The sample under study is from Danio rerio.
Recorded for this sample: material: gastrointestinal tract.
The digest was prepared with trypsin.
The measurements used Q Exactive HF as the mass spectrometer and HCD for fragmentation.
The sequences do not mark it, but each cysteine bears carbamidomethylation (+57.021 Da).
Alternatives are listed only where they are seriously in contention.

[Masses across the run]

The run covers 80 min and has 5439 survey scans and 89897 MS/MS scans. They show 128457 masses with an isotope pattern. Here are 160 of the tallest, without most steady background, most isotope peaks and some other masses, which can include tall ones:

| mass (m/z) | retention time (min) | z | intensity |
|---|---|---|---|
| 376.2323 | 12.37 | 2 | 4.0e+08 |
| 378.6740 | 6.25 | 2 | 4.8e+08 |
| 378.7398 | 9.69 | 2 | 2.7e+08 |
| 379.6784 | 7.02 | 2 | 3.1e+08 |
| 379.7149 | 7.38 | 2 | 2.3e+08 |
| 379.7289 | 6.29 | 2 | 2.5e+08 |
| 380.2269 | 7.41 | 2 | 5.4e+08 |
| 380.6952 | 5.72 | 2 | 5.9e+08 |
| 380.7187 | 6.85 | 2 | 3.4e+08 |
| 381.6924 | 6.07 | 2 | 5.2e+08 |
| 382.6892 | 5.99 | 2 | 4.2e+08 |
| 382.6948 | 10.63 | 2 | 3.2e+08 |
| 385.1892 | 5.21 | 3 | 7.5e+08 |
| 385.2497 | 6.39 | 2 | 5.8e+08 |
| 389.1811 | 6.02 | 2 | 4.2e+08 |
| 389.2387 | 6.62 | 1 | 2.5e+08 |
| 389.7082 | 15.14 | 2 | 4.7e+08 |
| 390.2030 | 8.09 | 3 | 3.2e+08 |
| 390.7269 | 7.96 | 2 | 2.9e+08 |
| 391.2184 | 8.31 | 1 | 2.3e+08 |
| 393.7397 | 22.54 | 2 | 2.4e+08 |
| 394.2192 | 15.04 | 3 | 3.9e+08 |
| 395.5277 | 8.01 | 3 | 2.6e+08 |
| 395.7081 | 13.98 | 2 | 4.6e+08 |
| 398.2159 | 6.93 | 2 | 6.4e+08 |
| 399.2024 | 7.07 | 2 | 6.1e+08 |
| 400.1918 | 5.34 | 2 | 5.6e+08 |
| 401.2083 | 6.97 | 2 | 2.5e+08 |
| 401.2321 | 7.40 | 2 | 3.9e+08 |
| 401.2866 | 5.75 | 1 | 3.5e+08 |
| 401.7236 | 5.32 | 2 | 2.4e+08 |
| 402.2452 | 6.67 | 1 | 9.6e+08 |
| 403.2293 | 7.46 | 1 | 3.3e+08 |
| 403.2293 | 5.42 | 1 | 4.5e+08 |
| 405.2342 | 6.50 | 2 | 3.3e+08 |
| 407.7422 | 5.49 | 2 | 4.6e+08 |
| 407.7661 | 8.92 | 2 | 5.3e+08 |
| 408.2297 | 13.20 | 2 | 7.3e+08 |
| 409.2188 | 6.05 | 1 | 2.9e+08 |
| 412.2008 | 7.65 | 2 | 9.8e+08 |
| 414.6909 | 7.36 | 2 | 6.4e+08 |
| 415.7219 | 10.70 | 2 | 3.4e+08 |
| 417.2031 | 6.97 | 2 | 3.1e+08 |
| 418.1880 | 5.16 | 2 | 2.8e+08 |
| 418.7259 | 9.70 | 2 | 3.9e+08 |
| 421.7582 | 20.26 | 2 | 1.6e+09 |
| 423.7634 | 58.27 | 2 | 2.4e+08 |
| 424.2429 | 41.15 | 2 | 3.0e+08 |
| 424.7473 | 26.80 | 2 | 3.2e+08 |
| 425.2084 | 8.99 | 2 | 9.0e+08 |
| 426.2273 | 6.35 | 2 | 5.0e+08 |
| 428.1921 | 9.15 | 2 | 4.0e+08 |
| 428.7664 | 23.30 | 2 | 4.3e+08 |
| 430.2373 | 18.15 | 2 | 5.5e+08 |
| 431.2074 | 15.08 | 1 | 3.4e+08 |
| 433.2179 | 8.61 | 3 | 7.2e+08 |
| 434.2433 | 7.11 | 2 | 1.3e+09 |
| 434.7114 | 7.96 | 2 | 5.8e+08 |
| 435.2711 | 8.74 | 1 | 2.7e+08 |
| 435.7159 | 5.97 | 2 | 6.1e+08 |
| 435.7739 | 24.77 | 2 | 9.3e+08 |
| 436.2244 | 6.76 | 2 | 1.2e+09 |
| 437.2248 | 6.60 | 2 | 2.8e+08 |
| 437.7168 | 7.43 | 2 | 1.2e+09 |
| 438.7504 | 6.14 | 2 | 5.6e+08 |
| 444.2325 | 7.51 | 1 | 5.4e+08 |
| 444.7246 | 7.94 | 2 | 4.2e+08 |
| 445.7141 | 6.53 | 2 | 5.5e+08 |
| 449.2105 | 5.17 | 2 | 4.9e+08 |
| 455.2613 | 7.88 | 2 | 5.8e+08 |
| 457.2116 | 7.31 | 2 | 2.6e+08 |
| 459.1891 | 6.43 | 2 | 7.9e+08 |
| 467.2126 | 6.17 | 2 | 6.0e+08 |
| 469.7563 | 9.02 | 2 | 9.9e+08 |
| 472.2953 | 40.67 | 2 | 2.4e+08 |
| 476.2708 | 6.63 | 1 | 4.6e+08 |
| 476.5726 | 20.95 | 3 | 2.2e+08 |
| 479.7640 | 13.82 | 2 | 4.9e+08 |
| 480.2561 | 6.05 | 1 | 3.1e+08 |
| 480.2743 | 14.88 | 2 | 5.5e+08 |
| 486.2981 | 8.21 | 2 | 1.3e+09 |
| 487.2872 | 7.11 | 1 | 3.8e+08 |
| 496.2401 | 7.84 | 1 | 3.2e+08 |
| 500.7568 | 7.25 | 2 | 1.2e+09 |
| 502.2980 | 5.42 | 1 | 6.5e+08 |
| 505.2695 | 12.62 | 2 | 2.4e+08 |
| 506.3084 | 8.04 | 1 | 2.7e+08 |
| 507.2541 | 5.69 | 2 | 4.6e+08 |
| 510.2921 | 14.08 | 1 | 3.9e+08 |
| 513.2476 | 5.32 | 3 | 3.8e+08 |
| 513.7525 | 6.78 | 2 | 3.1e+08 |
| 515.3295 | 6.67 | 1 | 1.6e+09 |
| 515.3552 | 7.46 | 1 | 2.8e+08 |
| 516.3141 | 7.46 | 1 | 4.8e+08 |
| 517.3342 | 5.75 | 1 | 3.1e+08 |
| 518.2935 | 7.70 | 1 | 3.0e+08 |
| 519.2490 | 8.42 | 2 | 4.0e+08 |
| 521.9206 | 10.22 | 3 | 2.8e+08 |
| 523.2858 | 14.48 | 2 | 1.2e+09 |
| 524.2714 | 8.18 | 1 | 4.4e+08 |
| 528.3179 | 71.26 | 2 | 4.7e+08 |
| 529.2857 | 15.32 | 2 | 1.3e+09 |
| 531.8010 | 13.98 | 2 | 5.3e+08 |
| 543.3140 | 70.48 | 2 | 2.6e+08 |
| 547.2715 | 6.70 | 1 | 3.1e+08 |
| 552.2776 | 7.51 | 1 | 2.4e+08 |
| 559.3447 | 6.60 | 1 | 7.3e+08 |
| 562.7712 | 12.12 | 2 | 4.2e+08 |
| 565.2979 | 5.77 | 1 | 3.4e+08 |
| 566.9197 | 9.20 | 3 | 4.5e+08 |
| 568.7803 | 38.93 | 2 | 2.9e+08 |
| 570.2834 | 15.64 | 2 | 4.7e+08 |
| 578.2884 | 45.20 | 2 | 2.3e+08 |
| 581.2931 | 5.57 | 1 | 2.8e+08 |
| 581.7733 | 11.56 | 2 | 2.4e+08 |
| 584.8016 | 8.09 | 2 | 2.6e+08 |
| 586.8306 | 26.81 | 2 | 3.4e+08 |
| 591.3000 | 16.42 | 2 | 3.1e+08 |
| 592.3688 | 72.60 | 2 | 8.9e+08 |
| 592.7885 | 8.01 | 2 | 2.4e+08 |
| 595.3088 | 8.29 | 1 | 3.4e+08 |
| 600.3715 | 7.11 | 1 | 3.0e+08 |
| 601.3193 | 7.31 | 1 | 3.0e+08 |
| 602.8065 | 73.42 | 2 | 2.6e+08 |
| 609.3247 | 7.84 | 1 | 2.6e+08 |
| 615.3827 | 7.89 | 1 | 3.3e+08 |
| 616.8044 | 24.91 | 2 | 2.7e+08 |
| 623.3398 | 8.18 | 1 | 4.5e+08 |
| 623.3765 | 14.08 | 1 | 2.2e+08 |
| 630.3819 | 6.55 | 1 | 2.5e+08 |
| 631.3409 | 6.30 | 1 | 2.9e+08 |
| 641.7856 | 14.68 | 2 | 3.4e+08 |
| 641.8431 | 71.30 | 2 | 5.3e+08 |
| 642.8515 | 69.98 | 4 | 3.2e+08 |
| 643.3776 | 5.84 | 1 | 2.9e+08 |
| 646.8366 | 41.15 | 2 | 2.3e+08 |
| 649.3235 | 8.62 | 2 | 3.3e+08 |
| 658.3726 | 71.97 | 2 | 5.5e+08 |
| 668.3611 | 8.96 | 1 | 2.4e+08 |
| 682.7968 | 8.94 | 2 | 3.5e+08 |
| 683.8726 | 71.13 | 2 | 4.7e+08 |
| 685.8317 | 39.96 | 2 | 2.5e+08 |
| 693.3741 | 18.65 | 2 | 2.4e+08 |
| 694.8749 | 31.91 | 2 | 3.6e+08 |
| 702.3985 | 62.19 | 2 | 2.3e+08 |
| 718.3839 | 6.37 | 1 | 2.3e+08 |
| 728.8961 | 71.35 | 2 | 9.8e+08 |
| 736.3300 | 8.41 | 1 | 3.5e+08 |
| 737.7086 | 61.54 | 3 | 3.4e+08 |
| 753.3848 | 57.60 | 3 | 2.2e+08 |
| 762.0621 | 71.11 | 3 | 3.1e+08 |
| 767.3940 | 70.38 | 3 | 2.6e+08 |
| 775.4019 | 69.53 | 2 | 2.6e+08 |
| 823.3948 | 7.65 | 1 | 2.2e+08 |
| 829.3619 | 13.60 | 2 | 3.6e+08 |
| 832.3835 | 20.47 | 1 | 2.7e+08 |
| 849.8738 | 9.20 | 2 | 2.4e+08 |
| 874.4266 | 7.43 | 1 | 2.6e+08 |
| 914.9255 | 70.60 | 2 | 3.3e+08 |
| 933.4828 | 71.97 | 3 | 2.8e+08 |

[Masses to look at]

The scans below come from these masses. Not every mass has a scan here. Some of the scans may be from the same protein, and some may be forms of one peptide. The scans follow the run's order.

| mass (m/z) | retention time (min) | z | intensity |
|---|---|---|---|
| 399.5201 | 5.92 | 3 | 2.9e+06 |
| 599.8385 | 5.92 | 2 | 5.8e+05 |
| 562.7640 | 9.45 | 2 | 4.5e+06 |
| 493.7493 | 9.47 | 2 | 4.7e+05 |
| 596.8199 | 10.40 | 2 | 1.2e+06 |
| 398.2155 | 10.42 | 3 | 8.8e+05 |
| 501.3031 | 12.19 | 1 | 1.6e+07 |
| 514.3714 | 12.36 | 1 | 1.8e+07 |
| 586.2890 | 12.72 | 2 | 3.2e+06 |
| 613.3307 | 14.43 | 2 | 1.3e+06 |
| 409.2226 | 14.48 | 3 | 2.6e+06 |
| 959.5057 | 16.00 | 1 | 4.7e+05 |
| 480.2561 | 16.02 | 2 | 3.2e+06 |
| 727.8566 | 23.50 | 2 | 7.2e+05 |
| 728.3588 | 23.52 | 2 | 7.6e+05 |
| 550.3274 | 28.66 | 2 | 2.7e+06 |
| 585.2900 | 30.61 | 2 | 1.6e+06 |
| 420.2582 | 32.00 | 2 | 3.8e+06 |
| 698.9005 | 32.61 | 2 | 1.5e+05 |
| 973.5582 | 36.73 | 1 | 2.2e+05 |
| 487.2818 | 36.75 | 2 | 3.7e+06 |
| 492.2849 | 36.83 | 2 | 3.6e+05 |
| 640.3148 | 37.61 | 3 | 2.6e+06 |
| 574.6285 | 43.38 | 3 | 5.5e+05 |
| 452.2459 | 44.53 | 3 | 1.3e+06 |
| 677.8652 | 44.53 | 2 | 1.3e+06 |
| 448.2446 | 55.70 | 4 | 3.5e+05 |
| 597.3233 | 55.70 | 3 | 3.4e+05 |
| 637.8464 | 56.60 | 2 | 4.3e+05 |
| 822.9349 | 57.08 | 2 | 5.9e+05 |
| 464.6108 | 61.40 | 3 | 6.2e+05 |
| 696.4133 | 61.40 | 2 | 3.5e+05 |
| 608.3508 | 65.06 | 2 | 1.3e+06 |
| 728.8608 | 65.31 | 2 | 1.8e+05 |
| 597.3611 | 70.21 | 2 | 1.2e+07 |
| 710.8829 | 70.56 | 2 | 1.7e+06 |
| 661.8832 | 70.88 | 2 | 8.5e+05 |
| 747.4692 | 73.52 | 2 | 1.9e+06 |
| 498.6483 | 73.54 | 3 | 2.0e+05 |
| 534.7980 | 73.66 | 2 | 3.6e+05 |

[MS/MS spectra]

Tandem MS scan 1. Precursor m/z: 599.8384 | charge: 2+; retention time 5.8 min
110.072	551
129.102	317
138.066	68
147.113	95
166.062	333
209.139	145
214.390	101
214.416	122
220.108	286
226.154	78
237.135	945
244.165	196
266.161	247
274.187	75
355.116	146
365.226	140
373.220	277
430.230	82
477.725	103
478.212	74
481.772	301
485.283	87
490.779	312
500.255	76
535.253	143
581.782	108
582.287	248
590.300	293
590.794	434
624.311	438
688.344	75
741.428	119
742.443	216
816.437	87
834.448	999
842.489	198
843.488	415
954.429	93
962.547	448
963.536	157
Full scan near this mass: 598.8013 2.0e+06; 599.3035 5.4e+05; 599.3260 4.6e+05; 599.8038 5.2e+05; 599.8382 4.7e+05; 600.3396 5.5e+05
Assignments: y1 (147.11), y6 (624.31), y8 (834.45), y9 (962.55), y9++ (481.77), b2 (237.14), b3 (365.23), y1-H2O (129.10), y8-H2O (816.44), a2 (209.14), internal-KP (226.15), internal-HK (266.16), immonium H (110.07)
Possible peptides:
- VHKPLPHAGDK (0.90)

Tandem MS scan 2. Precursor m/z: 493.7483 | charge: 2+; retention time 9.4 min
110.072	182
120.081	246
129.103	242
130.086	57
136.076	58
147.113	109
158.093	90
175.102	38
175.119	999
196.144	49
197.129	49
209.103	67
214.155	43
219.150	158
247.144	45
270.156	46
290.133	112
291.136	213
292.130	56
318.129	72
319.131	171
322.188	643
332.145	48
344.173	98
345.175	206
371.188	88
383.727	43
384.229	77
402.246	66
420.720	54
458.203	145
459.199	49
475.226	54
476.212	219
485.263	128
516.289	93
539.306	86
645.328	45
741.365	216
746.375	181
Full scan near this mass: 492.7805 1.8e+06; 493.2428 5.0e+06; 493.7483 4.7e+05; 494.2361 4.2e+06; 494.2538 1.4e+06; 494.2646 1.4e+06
Assignments: y1 (147.11), b2 (209.10), b3 (322.19), y1-H2O (129.10), y1-NH3 (130.09), immonium H (110.07)
Possible peptides:
- HAIMICNK (0.25)
- none of these (0.75)
Probable second peptide in the scan: QLTENQVR (2+, m/z 494.26): y1 (175.12), y3 (402.25), y4 (516.29), y5 (645.33), y6 (746.38)

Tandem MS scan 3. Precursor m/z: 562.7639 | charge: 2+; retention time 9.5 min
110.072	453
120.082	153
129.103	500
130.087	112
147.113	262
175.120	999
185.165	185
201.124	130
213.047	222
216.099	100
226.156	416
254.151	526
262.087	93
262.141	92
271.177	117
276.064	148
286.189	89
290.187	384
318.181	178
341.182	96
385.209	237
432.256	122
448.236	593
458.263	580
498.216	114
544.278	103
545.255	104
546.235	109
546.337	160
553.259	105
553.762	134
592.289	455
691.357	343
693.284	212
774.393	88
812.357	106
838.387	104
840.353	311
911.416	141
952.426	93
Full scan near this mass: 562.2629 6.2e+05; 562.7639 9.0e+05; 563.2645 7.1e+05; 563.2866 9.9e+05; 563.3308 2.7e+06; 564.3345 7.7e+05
Assignments: y1 (175.12), y4 (432.26), y5 (592.29), y6 (691.36), y7 (838.39), y8 (952.43), y7-CH4SO (774.39), precursor-H2O++ (553.76)
Possible peptides:
- ATNM[Oxidation]VCSAVR (0.99)

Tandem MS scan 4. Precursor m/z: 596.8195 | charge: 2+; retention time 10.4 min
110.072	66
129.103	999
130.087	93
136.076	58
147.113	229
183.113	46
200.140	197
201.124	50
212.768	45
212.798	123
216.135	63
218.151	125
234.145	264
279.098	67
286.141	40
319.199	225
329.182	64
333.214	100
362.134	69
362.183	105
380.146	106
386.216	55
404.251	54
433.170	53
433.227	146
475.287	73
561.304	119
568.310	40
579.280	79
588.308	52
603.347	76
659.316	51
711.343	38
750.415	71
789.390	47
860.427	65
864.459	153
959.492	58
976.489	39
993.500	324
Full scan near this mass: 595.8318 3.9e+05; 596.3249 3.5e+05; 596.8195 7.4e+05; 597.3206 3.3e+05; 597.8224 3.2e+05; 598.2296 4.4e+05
Assignments: y1 (147.11), y2 (234.15), y3 (333.21), y4 (404.25), y5 (475.29), y6 (603.35), y7 (750.42), y8 (864.46), y9 (993.50), y10++ (561.30), b2 (200.14), b3 (329.18), b7 (789.39), b8 (860.43), b9 (959.49), y1-H2O (129.10), y1-NH3 (130.09), y2-H2O (216.14), b2-NH3 (183.11), precursor-NH3++ (588.31)
Possible peptides:
- AKENFQAAVSK (0.99)

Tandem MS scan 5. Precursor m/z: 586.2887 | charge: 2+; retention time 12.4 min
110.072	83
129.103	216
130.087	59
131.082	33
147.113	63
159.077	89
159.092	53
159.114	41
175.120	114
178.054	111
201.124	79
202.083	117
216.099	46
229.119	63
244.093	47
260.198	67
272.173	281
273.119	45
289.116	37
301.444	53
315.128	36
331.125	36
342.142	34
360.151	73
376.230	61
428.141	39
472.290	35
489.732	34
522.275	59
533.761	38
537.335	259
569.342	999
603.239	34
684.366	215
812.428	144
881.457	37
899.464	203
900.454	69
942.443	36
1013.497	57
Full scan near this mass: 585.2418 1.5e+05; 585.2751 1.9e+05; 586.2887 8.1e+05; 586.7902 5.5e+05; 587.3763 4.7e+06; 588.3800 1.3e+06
Assignments: y1 (175.12), y2 (272.17), y4 (472.29), y5 (569.34), y6 (684.37), y7 (812.43), y8 (899.46), y9 (1013.50), b2 (159.08), b3 (273.12), b4 (360.15), b6 (603.24), y8-H2O (881.46), b4-H2O (342.14), a2 (131.08), internal-SL (201.12), internal-SN (202.08), internal-SQ (216.10), internal-QD (244.09), internal-SNS (289.12), internal-SQD (331.13)
Possible peptides:
- ASNSQDPSLPR (0.99)

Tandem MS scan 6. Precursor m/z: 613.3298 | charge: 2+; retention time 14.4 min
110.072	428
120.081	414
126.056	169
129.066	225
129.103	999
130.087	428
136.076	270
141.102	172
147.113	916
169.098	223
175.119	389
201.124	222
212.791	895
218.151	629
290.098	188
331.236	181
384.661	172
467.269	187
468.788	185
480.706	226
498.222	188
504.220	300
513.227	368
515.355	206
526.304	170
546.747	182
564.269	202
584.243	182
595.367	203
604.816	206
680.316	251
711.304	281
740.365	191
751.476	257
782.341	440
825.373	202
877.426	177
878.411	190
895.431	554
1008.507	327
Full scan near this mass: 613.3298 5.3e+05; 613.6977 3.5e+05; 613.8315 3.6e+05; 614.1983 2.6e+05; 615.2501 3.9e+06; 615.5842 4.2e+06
Assignments: y1 (147.11), y2 (218.15), y3 (331.24), y5 (515.36), y7 (751.48), y9++ (468.79), y10++ (526.30), b3 (290.10), b7 (711.30), b8 (782.34), b9 (895.43), b10 (1008.51), y1-H2O (129.10), y1-NH3 (130.09), y2-NH3 (201.12), b9-H2O (877.43), b9-NH3 (878.41), precursor-NH3++ (604.82), immonium H (110.07)
Possible peptides:
- SSDANHVALLAK (0.99)

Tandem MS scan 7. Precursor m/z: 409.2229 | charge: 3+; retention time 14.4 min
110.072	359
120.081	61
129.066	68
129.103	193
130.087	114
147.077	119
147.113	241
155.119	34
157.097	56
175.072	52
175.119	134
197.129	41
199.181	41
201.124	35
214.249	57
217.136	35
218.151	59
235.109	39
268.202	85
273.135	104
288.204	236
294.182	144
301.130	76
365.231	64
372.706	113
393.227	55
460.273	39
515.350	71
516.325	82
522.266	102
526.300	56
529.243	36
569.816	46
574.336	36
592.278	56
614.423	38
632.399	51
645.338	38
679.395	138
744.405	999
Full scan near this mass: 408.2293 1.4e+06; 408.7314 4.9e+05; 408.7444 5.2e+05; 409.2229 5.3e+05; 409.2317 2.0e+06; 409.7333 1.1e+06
Same neutral mass as scan 6, in a different charge state and at about the same time. Recurring here: that scan's y1, y2 and y10++.
Assignments: y1 (147.11), y2 (218.15), y6 (614.42), y10++ (526.30), y11++ (569.82), b2 (175.07), y1-H2O (129.10), y1-NH3 (130.09), y2-NH3 (201.12), y9-NH3++ (460.27), a2 (147.08), immonium H (110.07)
Possible peptides:
- SSDANHVALLAK (0.99)

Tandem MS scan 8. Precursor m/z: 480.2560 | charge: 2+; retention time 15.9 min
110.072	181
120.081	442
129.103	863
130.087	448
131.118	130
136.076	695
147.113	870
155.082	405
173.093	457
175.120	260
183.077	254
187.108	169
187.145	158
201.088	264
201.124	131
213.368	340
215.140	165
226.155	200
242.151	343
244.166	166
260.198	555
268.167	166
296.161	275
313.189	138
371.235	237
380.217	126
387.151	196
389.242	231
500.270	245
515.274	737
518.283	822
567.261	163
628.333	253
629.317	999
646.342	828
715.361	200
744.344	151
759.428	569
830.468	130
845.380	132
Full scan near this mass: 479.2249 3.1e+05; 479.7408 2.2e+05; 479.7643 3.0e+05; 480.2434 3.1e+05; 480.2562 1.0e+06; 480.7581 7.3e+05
Assignments: y1 (147.11), y2 (260.20), y3 (389.24), y4 (518.28), y5 (646.34), y6 (759.43), y6++ (380.22), y7 (830.47), b2 (201.09), y1-H2O (129.10), y1-NH3 (130.09), y4-H2O (500.27), y5-H2O (628.33), y5-NH3 (629.32), b2-H2O (183.08), b3-H2O (296.16), a2 (173.09), internal-LQ (242.15), internal-ALQ (313.19), internal-QEE (387.15)
Possible peptides:
- EALQEEIK (0.90)
- EALQEELK (0.10)
The I/L forms fit the peaks equally well.

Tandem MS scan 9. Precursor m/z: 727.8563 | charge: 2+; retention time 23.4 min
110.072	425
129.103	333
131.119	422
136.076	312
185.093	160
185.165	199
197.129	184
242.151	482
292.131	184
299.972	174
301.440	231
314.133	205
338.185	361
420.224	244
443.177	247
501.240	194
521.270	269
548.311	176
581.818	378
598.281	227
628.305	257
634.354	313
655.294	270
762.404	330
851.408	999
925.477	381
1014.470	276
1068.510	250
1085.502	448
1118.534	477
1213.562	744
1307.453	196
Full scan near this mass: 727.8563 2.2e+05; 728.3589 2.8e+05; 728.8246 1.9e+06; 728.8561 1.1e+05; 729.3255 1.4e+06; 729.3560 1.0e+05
Assignments: y4 (420.22), y5 (521.27), y6 (634.35), y7 (762.40), y8 (925.48), y9 (1085.50), y10 (1213.56), b2 (242.15), y10-H2O++ (598.28), b9-H2O (1118.53), internal-YQ (292.13), immonium Y (136.08)
Possible peptides:
- LQQCYQLTTSGR (0.99)
Probable second peptide in the scan: SPEEYPVYGQCK (2+, m/z 728.82): b2 (185.09), b3 (314.13), b4 (443.18), y5 (655.29), y7 (851.41), y8 (1014.47)

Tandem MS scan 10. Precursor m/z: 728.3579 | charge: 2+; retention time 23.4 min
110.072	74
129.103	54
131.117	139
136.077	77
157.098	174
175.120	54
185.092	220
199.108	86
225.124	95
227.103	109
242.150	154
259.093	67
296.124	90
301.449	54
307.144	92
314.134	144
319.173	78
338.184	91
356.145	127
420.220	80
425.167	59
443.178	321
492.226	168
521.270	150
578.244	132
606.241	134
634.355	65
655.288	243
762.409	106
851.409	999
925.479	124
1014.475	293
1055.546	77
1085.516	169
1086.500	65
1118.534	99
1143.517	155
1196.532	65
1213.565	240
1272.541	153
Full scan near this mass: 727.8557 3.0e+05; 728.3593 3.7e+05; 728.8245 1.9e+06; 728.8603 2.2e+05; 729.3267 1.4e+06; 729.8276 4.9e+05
Assignments: y1 (175.12), y3 (319.17), y4 (420.22), y5 (521.27), y6 (634.36), y7 (762.41), y8 (925.48), y9 (1085.52), y10 (1213.57), b2 (242.15), y10-NH3 (1196.53), b2-NH3 (225.12), b9-H2O (1118.53), immonium Y (136.08)
Possible peptides:
- LQQCYQLTTSGR isolated at M+1 (0.99)

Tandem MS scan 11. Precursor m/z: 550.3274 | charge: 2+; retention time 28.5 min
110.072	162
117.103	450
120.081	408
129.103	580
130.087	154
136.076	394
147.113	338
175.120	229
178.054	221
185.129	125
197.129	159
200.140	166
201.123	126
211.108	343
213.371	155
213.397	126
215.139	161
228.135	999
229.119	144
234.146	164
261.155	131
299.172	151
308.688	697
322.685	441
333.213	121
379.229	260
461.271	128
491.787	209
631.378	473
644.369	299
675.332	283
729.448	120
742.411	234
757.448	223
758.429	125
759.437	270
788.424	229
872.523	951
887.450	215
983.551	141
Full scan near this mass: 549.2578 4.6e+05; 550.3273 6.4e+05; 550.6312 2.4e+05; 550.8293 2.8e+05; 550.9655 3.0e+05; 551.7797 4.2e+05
Assignments: y1 (147.11), y2 (234.15), y3 (333.21), y4 (461.27), y6 (631.38), y7 (759.44), y8 (872.52), b2 (228.14), y1-H2O (129.10), y1-NH3 (130.09), y7-NH3 (742.41), y9-NH3 (983.55), y9-H2O++ (491.79), b2-NH3 (211.11), a2 (200.14), internal-LQG (299.17)
Possible peptides:
- VQLQGIQVSK (0.99)

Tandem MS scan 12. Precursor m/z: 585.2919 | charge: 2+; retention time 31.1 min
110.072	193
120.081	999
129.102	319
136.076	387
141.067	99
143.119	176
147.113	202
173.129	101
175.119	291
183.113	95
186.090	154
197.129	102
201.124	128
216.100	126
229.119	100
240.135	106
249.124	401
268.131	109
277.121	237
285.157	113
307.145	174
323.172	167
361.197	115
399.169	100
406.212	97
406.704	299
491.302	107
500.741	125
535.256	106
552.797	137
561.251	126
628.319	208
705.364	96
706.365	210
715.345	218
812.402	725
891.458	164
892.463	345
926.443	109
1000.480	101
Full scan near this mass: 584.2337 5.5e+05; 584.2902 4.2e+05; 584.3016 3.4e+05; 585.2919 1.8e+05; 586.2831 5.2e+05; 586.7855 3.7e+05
Assignments: none made
Possible peptides: no confident match

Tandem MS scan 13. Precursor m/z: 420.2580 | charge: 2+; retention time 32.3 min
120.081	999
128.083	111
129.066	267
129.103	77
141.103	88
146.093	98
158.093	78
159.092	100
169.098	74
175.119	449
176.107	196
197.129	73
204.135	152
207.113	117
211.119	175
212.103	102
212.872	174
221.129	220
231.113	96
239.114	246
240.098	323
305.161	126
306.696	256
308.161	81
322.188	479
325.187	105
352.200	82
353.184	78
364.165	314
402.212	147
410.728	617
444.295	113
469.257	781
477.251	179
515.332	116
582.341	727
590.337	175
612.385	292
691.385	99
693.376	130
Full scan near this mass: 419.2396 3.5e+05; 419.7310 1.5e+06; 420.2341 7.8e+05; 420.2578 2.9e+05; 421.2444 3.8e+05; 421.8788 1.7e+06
Assignments: y1 (175.12), y4 (444.30), y5 (515.33), y6 (612.39), y6++ (306.70), b4 (325.19), y1-NH3 (158.09)
Possible peptides:
- GGLPAVGLR (0.98)

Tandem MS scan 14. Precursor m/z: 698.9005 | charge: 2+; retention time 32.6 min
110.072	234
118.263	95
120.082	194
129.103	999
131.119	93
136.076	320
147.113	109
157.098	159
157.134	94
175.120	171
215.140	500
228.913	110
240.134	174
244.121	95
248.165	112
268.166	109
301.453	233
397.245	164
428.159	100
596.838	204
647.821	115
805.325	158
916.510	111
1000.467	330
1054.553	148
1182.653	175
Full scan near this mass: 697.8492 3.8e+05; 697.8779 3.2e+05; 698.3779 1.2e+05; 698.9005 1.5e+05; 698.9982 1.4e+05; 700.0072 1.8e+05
Assignments: none made
Possible peptides: no confident match

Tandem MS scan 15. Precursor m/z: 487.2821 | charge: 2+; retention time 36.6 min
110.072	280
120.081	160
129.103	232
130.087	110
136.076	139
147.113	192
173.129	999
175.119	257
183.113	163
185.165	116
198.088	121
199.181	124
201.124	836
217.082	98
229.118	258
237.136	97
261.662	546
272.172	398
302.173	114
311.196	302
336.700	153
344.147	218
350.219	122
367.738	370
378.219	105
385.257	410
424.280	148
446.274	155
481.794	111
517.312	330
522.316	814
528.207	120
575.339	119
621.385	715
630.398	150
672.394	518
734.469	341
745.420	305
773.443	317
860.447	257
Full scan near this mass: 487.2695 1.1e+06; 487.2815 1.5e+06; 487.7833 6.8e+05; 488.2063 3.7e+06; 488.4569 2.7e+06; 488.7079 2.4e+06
Assignments: y1 (147.11), y5 (575.34), y6 (672.39), y6++ (336.70), y7 (773.44), b2 (201.12), b3 (302.17), y1-H2O (129.10), y1-NH3 (130.09), y7-H2O++ (378.22), b2-H2O (183.11), a2 (173.13)
Possible peptides:
- SLTPSLLDK (0.99)

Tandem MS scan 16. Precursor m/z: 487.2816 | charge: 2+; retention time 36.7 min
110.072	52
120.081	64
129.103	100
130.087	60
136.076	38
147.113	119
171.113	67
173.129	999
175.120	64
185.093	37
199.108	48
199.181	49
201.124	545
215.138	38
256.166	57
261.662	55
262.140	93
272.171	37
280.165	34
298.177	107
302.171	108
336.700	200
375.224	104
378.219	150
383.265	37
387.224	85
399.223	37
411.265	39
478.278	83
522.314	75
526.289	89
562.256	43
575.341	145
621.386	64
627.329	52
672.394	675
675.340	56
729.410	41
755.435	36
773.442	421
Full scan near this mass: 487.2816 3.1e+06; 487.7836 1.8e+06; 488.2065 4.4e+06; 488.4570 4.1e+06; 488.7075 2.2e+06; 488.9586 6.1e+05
The same precursor as scan 15 and at about the same time. Shared peaks include that scan's b2, b3, y1, y5, y6, y6++ and y7.
Assignments: y1 (147.11), y2 (262.14), y3 (375.22), y5 (575.34), y6 (672.39), y6++ (336.70), y7 (773.44), y7++ (387.22), b2 (201.12), b3 (302.17), b4 (399.22), y1-H2O (129.10), y1-NH3 (130.09), y7-H2O (755.44), y7-H2O++ (378.22), a2 (173.13), precursor-H2O++ (478.28), internal-TP-CO (171.11), internal-PS (185.09), internal-TP (199.11), internal-LT (215.14), internal-PSL-H2O (280.17), internal-PSL (298.18), internal-PSLLD (526.29)
Possible peptides:
- SLTPSLLDK (0.99)

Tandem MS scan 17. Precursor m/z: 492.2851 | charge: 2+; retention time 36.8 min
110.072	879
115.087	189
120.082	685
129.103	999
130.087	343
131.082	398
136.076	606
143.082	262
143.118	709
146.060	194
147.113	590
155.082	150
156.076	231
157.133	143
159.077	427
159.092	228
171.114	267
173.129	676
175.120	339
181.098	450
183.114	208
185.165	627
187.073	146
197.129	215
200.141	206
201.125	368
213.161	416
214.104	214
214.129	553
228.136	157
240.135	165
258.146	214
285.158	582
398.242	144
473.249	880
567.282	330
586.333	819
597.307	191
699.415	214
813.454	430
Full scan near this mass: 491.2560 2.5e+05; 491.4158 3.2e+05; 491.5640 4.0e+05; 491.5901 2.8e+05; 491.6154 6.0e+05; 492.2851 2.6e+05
Assignments: y1 (175.12), y5 (473.25), y6 (586.33), y7 (699.42), y8 (813.45), b2 (171.11), b3 (285.16), b4 (398.24), a2 (143.12), internal-LGS-H2O (240.14), internal-LGS (258.15)
Possible peptides:
- GINILGSGPR (0.99)

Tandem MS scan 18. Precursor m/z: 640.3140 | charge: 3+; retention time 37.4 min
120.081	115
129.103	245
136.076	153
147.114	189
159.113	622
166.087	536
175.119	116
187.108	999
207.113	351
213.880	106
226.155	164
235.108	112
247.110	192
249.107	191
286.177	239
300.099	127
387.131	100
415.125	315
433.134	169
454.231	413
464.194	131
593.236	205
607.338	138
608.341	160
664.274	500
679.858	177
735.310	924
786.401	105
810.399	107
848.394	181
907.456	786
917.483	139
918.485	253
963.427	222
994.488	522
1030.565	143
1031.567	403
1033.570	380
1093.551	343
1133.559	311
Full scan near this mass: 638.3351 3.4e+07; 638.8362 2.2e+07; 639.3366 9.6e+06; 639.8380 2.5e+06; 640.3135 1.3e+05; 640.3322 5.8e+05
Assignments: y1 (175.12), y7 (907.46), y7++ (454.23), y9 (1133.56), y11++ (679.86), b2 (235.11), a2 (207.11), immonium F (120.08), immonium Y (136.08)
Possible peptides:
- SFNPDPKPEYNDQLVR (0.60)
- none of these (0.40)

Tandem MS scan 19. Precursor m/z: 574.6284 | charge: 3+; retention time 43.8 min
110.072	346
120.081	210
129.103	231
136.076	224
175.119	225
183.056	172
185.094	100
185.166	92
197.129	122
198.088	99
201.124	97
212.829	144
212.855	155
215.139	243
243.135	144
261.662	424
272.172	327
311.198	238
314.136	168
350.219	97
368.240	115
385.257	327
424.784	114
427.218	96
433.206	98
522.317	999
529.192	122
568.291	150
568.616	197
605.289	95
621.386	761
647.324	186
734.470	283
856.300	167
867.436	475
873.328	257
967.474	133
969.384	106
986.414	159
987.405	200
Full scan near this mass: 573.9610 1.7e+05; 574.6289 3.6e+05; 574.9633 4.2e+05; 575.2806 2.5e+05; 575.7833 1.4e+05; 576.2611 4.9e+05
Assignments: y1 (175.12), y7 (867.44), y11++ (647.32), b2 (243.14), a2 (215.14), precursor-H2O+++ (568.62), internal-PSE (314.14), internal-PSEL (427.22), immonium H (110.07)
Possible peptides:
- ELVSPSELPTEEVHR (0.90)

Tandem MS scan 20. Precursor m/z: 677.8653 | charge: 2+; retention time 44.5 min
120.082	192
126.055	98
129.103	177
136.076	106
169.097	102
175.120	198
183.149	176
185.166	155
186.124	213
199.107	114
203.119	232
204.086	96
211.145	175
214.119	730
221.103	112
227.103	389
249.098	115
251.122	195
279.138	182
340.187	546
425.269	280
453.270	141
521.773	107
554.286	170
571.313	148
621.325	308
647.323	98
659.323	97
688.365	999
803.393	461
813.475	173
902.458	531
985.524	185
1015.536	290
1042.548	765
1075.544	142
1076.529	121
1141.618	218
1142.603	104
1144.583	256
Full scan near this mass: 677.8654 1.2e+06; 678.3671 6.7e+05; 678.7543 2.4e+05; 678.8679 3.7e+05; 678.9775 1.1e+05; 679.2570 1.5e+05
Assignments: y1 (175.12), y3 (425.27), y6 (813.48), y8 (985.52), y9 (1042.55), y9++ (521.77), y10 (1141.62), y10++ (571.31), b2 (214.12), a2 (186.12), immonium F (120.08)
Possible peptides:
- VNVGGDQFIHLR (0.99)

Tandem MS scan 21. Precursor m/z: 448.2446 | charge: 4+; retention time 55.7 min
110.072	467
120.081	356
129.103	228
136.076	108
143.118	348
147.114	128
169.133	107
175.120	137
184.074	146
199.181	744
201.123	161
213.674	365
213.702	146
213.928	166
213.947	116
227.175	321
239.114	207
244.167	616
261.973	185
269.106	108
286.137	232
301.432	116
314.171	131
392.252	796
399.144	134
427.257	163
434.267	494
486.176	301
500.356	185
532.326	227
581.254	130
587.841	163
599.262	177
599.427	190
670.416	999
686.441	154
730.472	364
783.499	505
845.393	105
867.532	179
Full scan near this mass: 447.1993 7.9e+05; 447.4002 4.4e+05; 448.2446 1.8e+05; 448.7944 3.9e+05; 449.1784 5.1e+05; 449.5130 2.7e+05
Assignments: y1 (175.12), y4 (500.36), y5 (599.43), y6 (730.47), y7 (867.53), y7++ (434.27), y9++ (532.33), b2 (239.11), b3 (399.14), b4 (486.18), b5 (599.26), y10-NH3++ (587.84), b5-H2O (581.25), immonium H (110.07)
Possible peptides:
- THCSLQPVHMVLVLR (0.99)

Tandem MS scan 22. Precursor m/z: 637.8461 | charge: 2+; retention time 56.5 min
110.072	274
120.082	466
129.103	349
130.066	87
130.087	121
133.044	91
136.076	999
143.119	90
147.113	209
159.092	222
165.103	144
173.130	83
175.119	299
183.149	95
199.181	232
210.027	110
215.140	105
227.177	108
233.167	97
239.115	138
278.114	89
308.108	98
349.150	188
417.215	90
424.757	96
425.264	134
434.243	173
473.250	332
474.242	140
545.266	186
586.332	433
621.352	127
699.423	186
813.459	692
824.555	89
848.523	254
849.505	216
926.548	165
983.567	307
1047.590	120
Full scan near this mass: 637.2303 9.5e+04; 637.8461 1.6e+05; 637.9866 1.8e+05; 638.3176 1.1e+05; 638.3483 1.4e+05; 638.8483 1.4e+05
Compared with scan 17, this peptide measures about 291.12 Da heavier. The peaks in common include that scan's y1, y5, y6, y7 and y8.
Assignments: y1 (175.12), y5 (473.25), y6 (586.33), y7 (699.42), y8 (813.46), y9 (926.55), y10 (983.57), b4 (349.15), internal-IL-CO (199.18), internal-IL (227.18), internal-GYG (278.11), immonium Y (136.08)
Possible peptides:
- AGYGINILGSGPR (0.99)

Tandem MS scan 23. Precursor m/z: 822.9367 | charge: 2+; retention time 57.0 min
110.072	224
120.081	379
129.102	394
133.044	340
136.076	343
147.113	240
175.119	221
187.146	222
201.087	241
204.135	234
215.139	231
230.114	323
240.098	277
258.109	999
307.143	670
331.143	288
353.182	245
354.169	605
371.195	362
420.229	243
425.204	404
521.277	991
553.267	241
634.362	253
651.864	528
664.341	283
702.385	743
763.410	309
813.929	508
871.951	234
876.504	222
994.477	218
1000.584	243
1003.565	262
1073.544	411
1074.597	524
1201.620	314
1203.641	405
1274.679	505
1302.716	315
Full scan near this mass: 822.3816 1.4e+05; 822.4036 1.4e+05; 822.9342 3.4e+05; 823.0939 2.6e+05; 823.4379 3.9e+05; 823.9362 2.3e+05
Assignments: y1 (147.11), y2 (307.14), y3 (420.23), y4 (521.28), y5 (634.36), y8 (1003.57), y9 (1074.60), y10 (1203.64), y11 (1274.68), b2 (258.11), b3 (371.20), y1-H2O (129.10), b2-H2O (240.10), b3-H2O (353.18), b3-NH3 (354.17), b4-NH3 (425.20), b5-H2O (553.27), b9-NH3 (994.48), a2 (230.11), precursor-H2O++ (813.93), internal-IT-CO (187.15), internal-AE (201.09), internal-IT (215.14), immonium C(cam) (133.04)
Possible peptides:
- QEIAEAQQLITICK (0.99)

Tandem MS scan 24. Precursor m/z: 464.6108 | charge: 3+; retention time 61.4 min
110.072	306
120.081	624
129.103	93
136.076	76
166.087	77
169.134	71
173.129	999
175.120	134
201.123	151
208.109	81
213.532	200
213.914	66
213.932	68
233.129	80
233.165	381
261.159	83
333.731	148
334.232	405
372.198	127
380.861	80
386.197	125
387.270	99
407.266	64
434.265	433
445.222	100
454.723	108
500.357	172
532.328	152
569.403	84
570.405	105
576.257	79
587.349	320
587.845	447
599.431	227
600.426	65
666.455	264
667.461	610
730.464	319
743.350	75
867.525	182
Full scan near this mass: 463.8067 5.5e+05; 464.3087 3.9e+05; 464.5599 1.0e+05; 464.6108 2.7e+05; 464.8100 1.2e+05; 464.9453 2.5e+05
Against scan 21, the neutral mass is about 398.14 Da lighter. Shared peaks include scan 21's y1, y4, y5, y6, y7, y7++ and y9++. Shifted by that mass: that scan's b5 to 201.12 (b2 here).
Assignments: y1 (175.12), y3 (387.27), y4 (500.36), y5 (599.43), y6 (730.46), y7 (867.53), y7++ (434.27), y9++ (532.33), b2 (201.12), y10-NH3++ (587.85), a2 (173.13), immonium H (110.07)
Possible peptides:
- SLQPVHMVLVLR (0.99)

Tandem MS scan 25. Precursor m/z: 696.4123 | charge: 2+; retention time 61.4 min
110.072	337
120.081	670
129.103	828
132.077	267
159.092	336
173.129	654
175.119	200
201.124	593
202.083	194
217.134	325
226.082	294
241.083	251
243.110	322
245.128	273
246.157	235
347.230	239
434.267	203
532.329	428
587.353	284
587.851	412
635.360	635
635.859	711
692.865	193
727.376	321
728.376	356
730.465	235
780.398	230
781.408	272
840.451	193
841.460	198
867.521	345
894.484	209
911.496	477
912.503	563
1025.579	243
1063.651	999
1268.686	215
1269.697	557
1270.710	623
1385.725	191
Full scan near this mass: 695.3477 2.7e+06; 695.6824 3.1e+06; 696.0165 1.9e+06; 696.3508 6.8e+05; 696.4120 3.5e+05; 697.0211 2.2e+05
The same neutral mass as scan 24, at another charge and at about the same time. The peaks in common include that scan's b2, y1, y6, y7, y7++ and y9++.
Assignments: y1 (175.12), y6 (730.47), y7 (867.52), y7++ (434.27), y9 (1063.65), y9++ (532.33), b2 (201.12), y10-NH3++ (587.85), a2 (173.13), immonium H (110.07)
Possible peptides:
- SLQPVHMVLVLR (0.75)
- none of these (0.25)

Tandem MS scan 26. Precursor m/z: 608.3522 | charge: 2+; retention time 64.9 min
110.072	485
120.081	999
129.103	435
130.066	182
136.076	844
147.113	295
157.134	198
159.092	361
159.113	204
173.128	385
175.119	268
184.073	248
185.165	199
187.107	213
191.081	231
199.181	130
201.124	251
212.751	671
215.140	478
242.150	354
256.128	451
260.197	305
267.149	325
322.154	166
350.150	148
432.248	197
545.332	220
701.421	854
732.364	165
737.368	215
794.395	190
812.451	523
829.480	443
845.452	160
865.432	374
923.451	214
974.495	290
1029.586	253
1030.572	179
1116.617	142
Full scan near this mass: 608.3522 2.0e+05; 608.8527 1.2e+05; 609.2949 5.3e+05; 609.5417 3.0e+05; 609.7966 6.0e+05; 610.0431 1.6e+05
Assignments: y1 (147.11), y2 (260.20), y4 (432.25), y5 (545.33), y7 (701.42), y8 (829.48), y10 (1029.59), y11 (1116.62), b2 (187.11), y1-H2O (129.10), y8-NH3 (812.45), b3-H2O (256.13), a2 (159.11)
Possible peptides:
- VSSIQGVLGDLK (0.99)

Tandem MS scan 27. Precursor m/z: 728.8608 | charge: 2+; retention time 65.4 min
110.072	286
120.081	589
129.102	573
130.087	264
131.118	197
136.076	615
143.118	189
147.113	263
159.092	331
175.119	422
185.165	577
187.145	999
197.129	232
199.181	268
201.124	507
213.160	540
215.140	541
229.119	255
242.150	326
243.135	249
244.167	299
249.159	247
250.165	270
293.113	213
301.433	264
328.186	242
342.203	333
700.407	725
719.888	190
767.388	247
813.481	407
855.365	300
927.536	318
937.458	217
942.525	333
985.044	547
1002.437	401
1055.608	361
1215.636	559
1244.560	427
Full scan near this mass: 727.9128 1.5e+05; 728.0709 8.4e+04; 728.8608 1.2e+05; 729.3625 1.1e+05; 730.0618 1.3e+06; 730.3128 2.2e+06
Assignments: y1 (147.11), y7 (855.37), y8 (1002.44), y10 (1244.56), b2 (213.16), b3 (342.20), y1-H2O (129.10), y1-NH3 (130.09), a2 (185.17), immonium F (120.08)
Possible peptides:
- LVEIFCTEGFNK (0.90)

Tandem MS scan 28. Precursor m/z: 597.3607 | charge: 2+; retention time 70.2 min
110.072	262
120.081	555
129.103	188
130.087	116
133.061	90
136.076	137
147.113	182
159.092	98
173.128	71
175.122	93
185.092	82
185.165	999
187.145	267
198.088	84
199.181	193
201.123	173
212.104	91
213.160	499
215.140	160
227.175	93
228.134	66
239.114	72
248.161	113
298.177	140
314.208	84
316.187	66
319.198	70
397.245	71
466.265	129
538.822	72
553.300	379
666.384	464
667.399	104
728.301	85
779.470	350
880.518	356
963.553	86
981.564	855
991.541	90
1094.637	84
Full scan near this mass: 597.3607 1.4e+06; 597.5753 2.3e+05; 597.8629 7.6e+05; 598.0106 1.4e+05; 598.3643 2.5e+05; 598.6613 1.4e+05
Assignments: y1 (147.11), y2 (248.16), y3 (319.20), y4 (466.27), y5 (553.30), y6 (666.38), y7 (779.47), y8 (880.52), y9 (981.56), b2 (213.16), b3 (314.21), y1-H2O (129.10), y1-NH3 (130.09), y9-H2O (963.55), y10-H2O++ (538.82), b4-H2O (397.25), a2 (185.17), internal-IS-CO (173.13), internal-LT-CO (187.15), internal-LI-CO (199.18), internal-IS (201.12), internal-LT (215.14), internal-LI (227.18), internal-LTT-H2O (298.18), internal-LTT (316.19), immonium F (120.08)
Possible peptides:
- VLTTLISFATK (0.99)

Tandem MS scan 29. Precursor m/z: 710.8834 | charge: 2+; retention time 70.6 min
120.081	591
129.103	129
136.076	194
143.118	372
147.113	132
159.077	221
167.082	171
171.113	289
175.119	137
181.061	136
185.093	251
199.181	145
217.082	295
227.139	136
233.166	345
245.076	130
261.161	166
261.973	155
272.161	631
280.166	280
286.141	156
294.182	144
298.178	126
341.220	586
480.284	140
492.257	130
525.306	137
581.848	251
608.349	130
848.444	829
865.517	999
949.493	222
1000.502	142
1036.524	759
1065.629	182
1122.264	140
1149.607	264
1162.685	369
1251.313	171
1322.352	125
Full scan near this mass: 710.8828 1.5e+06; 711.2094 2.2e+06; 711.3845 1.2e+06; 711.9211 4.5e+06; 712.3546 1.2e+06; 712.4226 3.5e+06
Assignments: y1 (175.12), y6 (848.44), y7 (949.49), y8 (1036.52), y9 (1149.61), b2 (159.08), b3 (272.16), internal-STP (286.14), immonium Y (136.08)
Possible peptides:
- SALLSTPWYLNR (0.99)

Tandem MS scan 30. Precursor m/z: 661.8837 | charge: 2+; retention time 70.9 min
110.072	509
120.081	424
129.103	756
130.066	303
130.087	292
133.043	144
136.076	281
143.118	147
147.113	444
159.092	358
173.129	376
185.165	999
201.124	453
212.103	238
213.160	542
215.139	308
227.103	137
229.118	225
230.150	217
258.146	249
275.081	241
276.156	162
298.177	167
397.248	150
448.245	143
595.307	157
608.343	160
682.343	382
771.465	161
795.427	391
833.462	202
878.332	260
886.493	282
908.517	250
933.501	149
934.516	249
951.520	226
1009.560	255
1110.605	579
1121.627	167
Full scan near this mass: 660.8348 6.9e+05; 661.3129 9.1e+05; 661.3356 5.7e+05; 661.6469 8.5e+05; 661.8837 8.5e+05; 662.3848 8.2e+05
Compared with scan 28, the neutral mass is about 129.05 Da heavier. Recurring here: that scan's b2. Shifted by that mass: that scan's y1 to 276.16 (y2 here), y3 to 448.25 (y4 here), y4 to 595.31 (y5 here), y5 to 682.34 (y6 here), y6 to 795.43 (y7 here).
Assignments: y2 (276.16), y4 (448.25), y5 (595.31), y6 (682.34), y7 (795.43), y8 (908.52), y9 (1009.56), y10 (1110.61), b2 (213.16), y2-H2O (258.15), b4-H2O (397.25), a2 (185.17), immonium F (120.08)
Possible peptides:
- VLTTLISFATKE (0.99)

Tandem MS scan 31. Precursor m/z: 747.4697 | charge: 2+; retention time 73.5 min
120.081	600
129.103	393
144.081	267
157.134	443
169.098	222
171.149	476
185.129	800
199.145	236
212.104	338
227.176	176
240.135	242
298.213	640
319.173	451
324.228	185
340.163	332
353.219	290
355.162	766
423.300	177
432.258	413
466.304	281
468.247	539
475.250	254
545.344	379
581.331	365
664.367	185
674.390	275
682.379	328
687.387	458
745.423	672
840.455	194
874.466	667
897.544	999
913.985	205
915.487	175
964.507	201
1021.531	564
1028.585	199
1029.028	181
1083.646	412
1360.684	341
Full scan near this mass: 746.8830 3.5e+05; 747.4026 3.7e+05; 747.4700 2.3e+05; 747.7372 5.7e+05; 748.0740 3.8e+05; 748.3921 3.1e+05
Assignments: y4 (475.25), y8 (897.54), y10 (1083.65), b2 (185.13), b3 (298.21), y1-H2O (129.10), a2 (157.13), internal-PLL (324.23), internal-VPLL (423.30)
Possible peptides:
- AILLSVPLLVVDNK (0.90)
Probable second peptide in the scan: VVPAADIITPNQFEAELLSGR (3+, m/z 747.40): b2 (199.15), y3 (319.17), y4 (432.26), y5 (545.34), y7 (745.42), y8 (874.47), y9 (1021.53), y12 (1360.68)

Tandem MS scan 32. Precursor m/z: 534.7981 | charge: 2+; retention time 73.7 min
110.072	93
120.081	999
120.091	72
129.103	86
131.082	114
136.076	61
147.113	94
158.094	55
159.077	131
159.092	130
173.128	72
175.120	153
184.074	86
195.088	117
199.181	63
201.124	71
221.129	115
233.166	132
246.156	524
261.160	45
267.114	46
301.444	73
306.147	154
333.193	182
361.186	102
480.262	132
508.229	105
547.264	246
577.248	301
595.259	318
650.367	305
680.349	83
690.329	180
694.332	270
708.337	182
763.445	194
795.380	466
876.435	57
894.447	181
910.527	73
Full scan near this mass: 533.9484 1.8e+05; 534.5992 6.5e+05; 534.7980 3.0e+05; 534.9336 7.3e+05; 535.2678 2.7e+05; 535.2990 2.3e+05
Assignments: y1 (147.11), y2 (333.19), y3 (480.26), y5 (650.37), y6 (763.45), y7 (910.53), b2 (159.08), b3 (306.15), y1-H2O (129.10), a2 (131.08), immonium F (120.08), immonium W (159.09)
Possible peptides:
- TGFLGIFWK (0.99)
Probable second peptide in the scan: GHGAGGASIVTFWDAR (3+, m/z 534.60): y1 (175.12), b2 (195.09), y2 (246.16), y3 (361.19), b7 (508.23), y4 (547.26), b8 (595.26), y5 (694.33), y6 (795.38), y7 (894.45)

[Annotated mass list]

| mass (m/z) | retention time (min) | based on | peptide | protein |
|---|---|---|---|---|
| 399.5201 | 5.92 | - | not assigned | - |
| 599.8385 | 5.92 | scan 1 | VHKPLPHAGDK | cst14b.1 |
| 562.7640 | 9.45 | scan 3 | ATNM[Oxidation]VCSAVR | cpt2 |
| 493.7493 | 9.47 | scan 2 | HAIMICNK (only a guess) | copa, if the peptide is right |
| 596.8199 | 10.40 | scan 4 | AKENFQAAVSK | cpt2 |
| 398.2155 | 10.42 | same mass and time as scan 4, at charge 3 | AKENFQAAVSK | cpt2 |
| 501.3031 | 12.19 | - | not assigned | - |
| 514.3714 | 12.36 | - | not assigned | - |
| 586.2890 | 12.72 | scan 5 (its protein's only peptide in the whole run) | ASNSQDPSLPR | Gamma-secretase subunit APH-1 (Q4V8Q7) (rests on one peptide) |
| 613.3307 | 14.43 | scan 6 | SSDANHVALLAK | copa |
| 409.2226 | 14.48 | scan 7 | SSDANHVALLAK | copa |
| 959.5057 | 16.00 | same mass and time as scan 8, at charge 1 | EALQEEIK | pfdn4 |
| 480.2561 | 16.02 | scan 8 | EALQEEIK | pfdn4 |
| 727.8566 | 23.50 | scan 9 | LQQCYQLTTSGR | copa |
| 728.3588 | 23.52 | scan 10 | LQQCYQLTTSGR isolated at M+1 | copa |
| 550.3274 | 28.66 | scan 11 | VQLQGIQVSK | cst14b.1 |
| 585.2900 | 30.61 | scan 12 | not assigned | - |
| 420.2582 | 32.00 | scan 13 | GGLPAVGLR | copa |
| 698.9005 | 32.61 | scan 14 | not assigned | - |
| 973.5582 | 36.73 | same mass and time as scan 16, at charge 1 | SLTPSLLDK | tmem167a |
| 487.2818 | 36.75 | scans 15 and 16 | SLTPSLLDK | tmem167a |
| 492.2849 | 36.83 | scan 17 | GINILGSGPR | Complement component C9 (B8A565) |
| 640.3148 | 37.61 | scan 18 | SFNPDPKPEYNDQLVR (uncertain) | cpt2, if the peptide is right |
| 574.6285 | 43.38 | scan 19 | ELVSPSELPTEEVHR | fdps |
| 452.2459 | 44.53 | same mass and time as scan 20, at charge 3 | VNVGGDQFIHLR | cst14b.1 |
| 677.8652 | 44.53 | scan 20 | VNVGGDQFIHLR | cst14b.1 |
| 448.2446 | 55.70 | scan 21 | THCSLQPVHMVLVLR | copa |
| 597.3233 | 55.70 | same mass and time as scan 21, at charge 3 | THCSLQPVHMVLVLR | copa |
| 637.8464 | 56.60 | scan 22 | AGYGINILGSGPR | Complement component C9 (B8A565) |
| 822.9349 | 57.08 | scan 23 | QEIAEAQQLITICK | copa |
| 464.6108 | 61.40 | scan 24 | SLQPVHMVLVLR | copa |
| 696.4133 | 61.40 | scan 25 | SLQPVHMVLVLR (uncertain) | copa, if the peptide is right |
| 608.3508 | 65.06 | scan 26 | VSSIQGVLGDLK | pfdn4 |
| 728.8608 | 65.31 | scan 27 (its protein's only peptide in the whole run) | LVEIFCTEGFNK | hgh1 (rests on one peptide) |
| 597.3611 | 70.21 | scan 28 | VLTTLISFATK | si:ch211-260e23.7 |
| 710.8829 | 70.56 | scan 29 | SALLSTPWYLNR | hexb |
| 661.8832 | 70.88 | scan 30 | VLTTLISFATKE | si:ch211-260e23.7 |
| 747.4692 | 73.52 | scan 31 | AILLSVPLLVVDNK | copa |
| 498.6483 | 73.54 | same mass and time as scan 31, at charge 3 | AILLSVPLLVVDNK | copa |
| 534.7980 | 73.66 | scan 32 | TGFLGIFWK | tmem167a |

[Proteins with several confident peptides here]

- Scans 1, 11 and 20: 3 peptides of Cystatin-B (cst14b.1, A0A2R8QDV2). These scans cover residues 60-92 of its 101 residues.
- Scans 3 and 4: 2 peptides of Carnitine O-palmitoyltransferase 2, mitochondrial (cpt2, Q5U3U3). These scans cover residues 164-173 and 442-452 of its 669 residues. Scan 18 may belong here too.
- Scans 6, 7, 9, 10, 13, 21, 23, 24 and 31: 7 peptides of Coatomer subunit alpha (copa, Q6DRK5). These scans cover residues 497-508, 994-1002, 1010-1021, 1031-1058 and 1092-1106 of its 1224 residues. Scans 2 and 25 may belong here too.
- Scans 8 and 26: 2 peptides of Prefoldin subunit 4 (pfdn4, F1R0Z8). These scans cover residues 93-100 and 106-117 of its 135 residues.
- Scans 15, 16 and 32: 2 peptides of Protein kish-A (tmem167a, Q5BJC2). These scans cover residues 26-34 and 37-45 of its 72 residues.
- Scans 17 and 22: 2 peptides of Complement component C9 (c9, B8A565). These scans cover residues 161-173 of its 673 residues.
- Scans 28 and 30: 2 peptides of Protein C19orf12 homolog (si:ch211-260e23.7, A0A0R4IF73). These scans cover residues 121-132 of its 142 residues.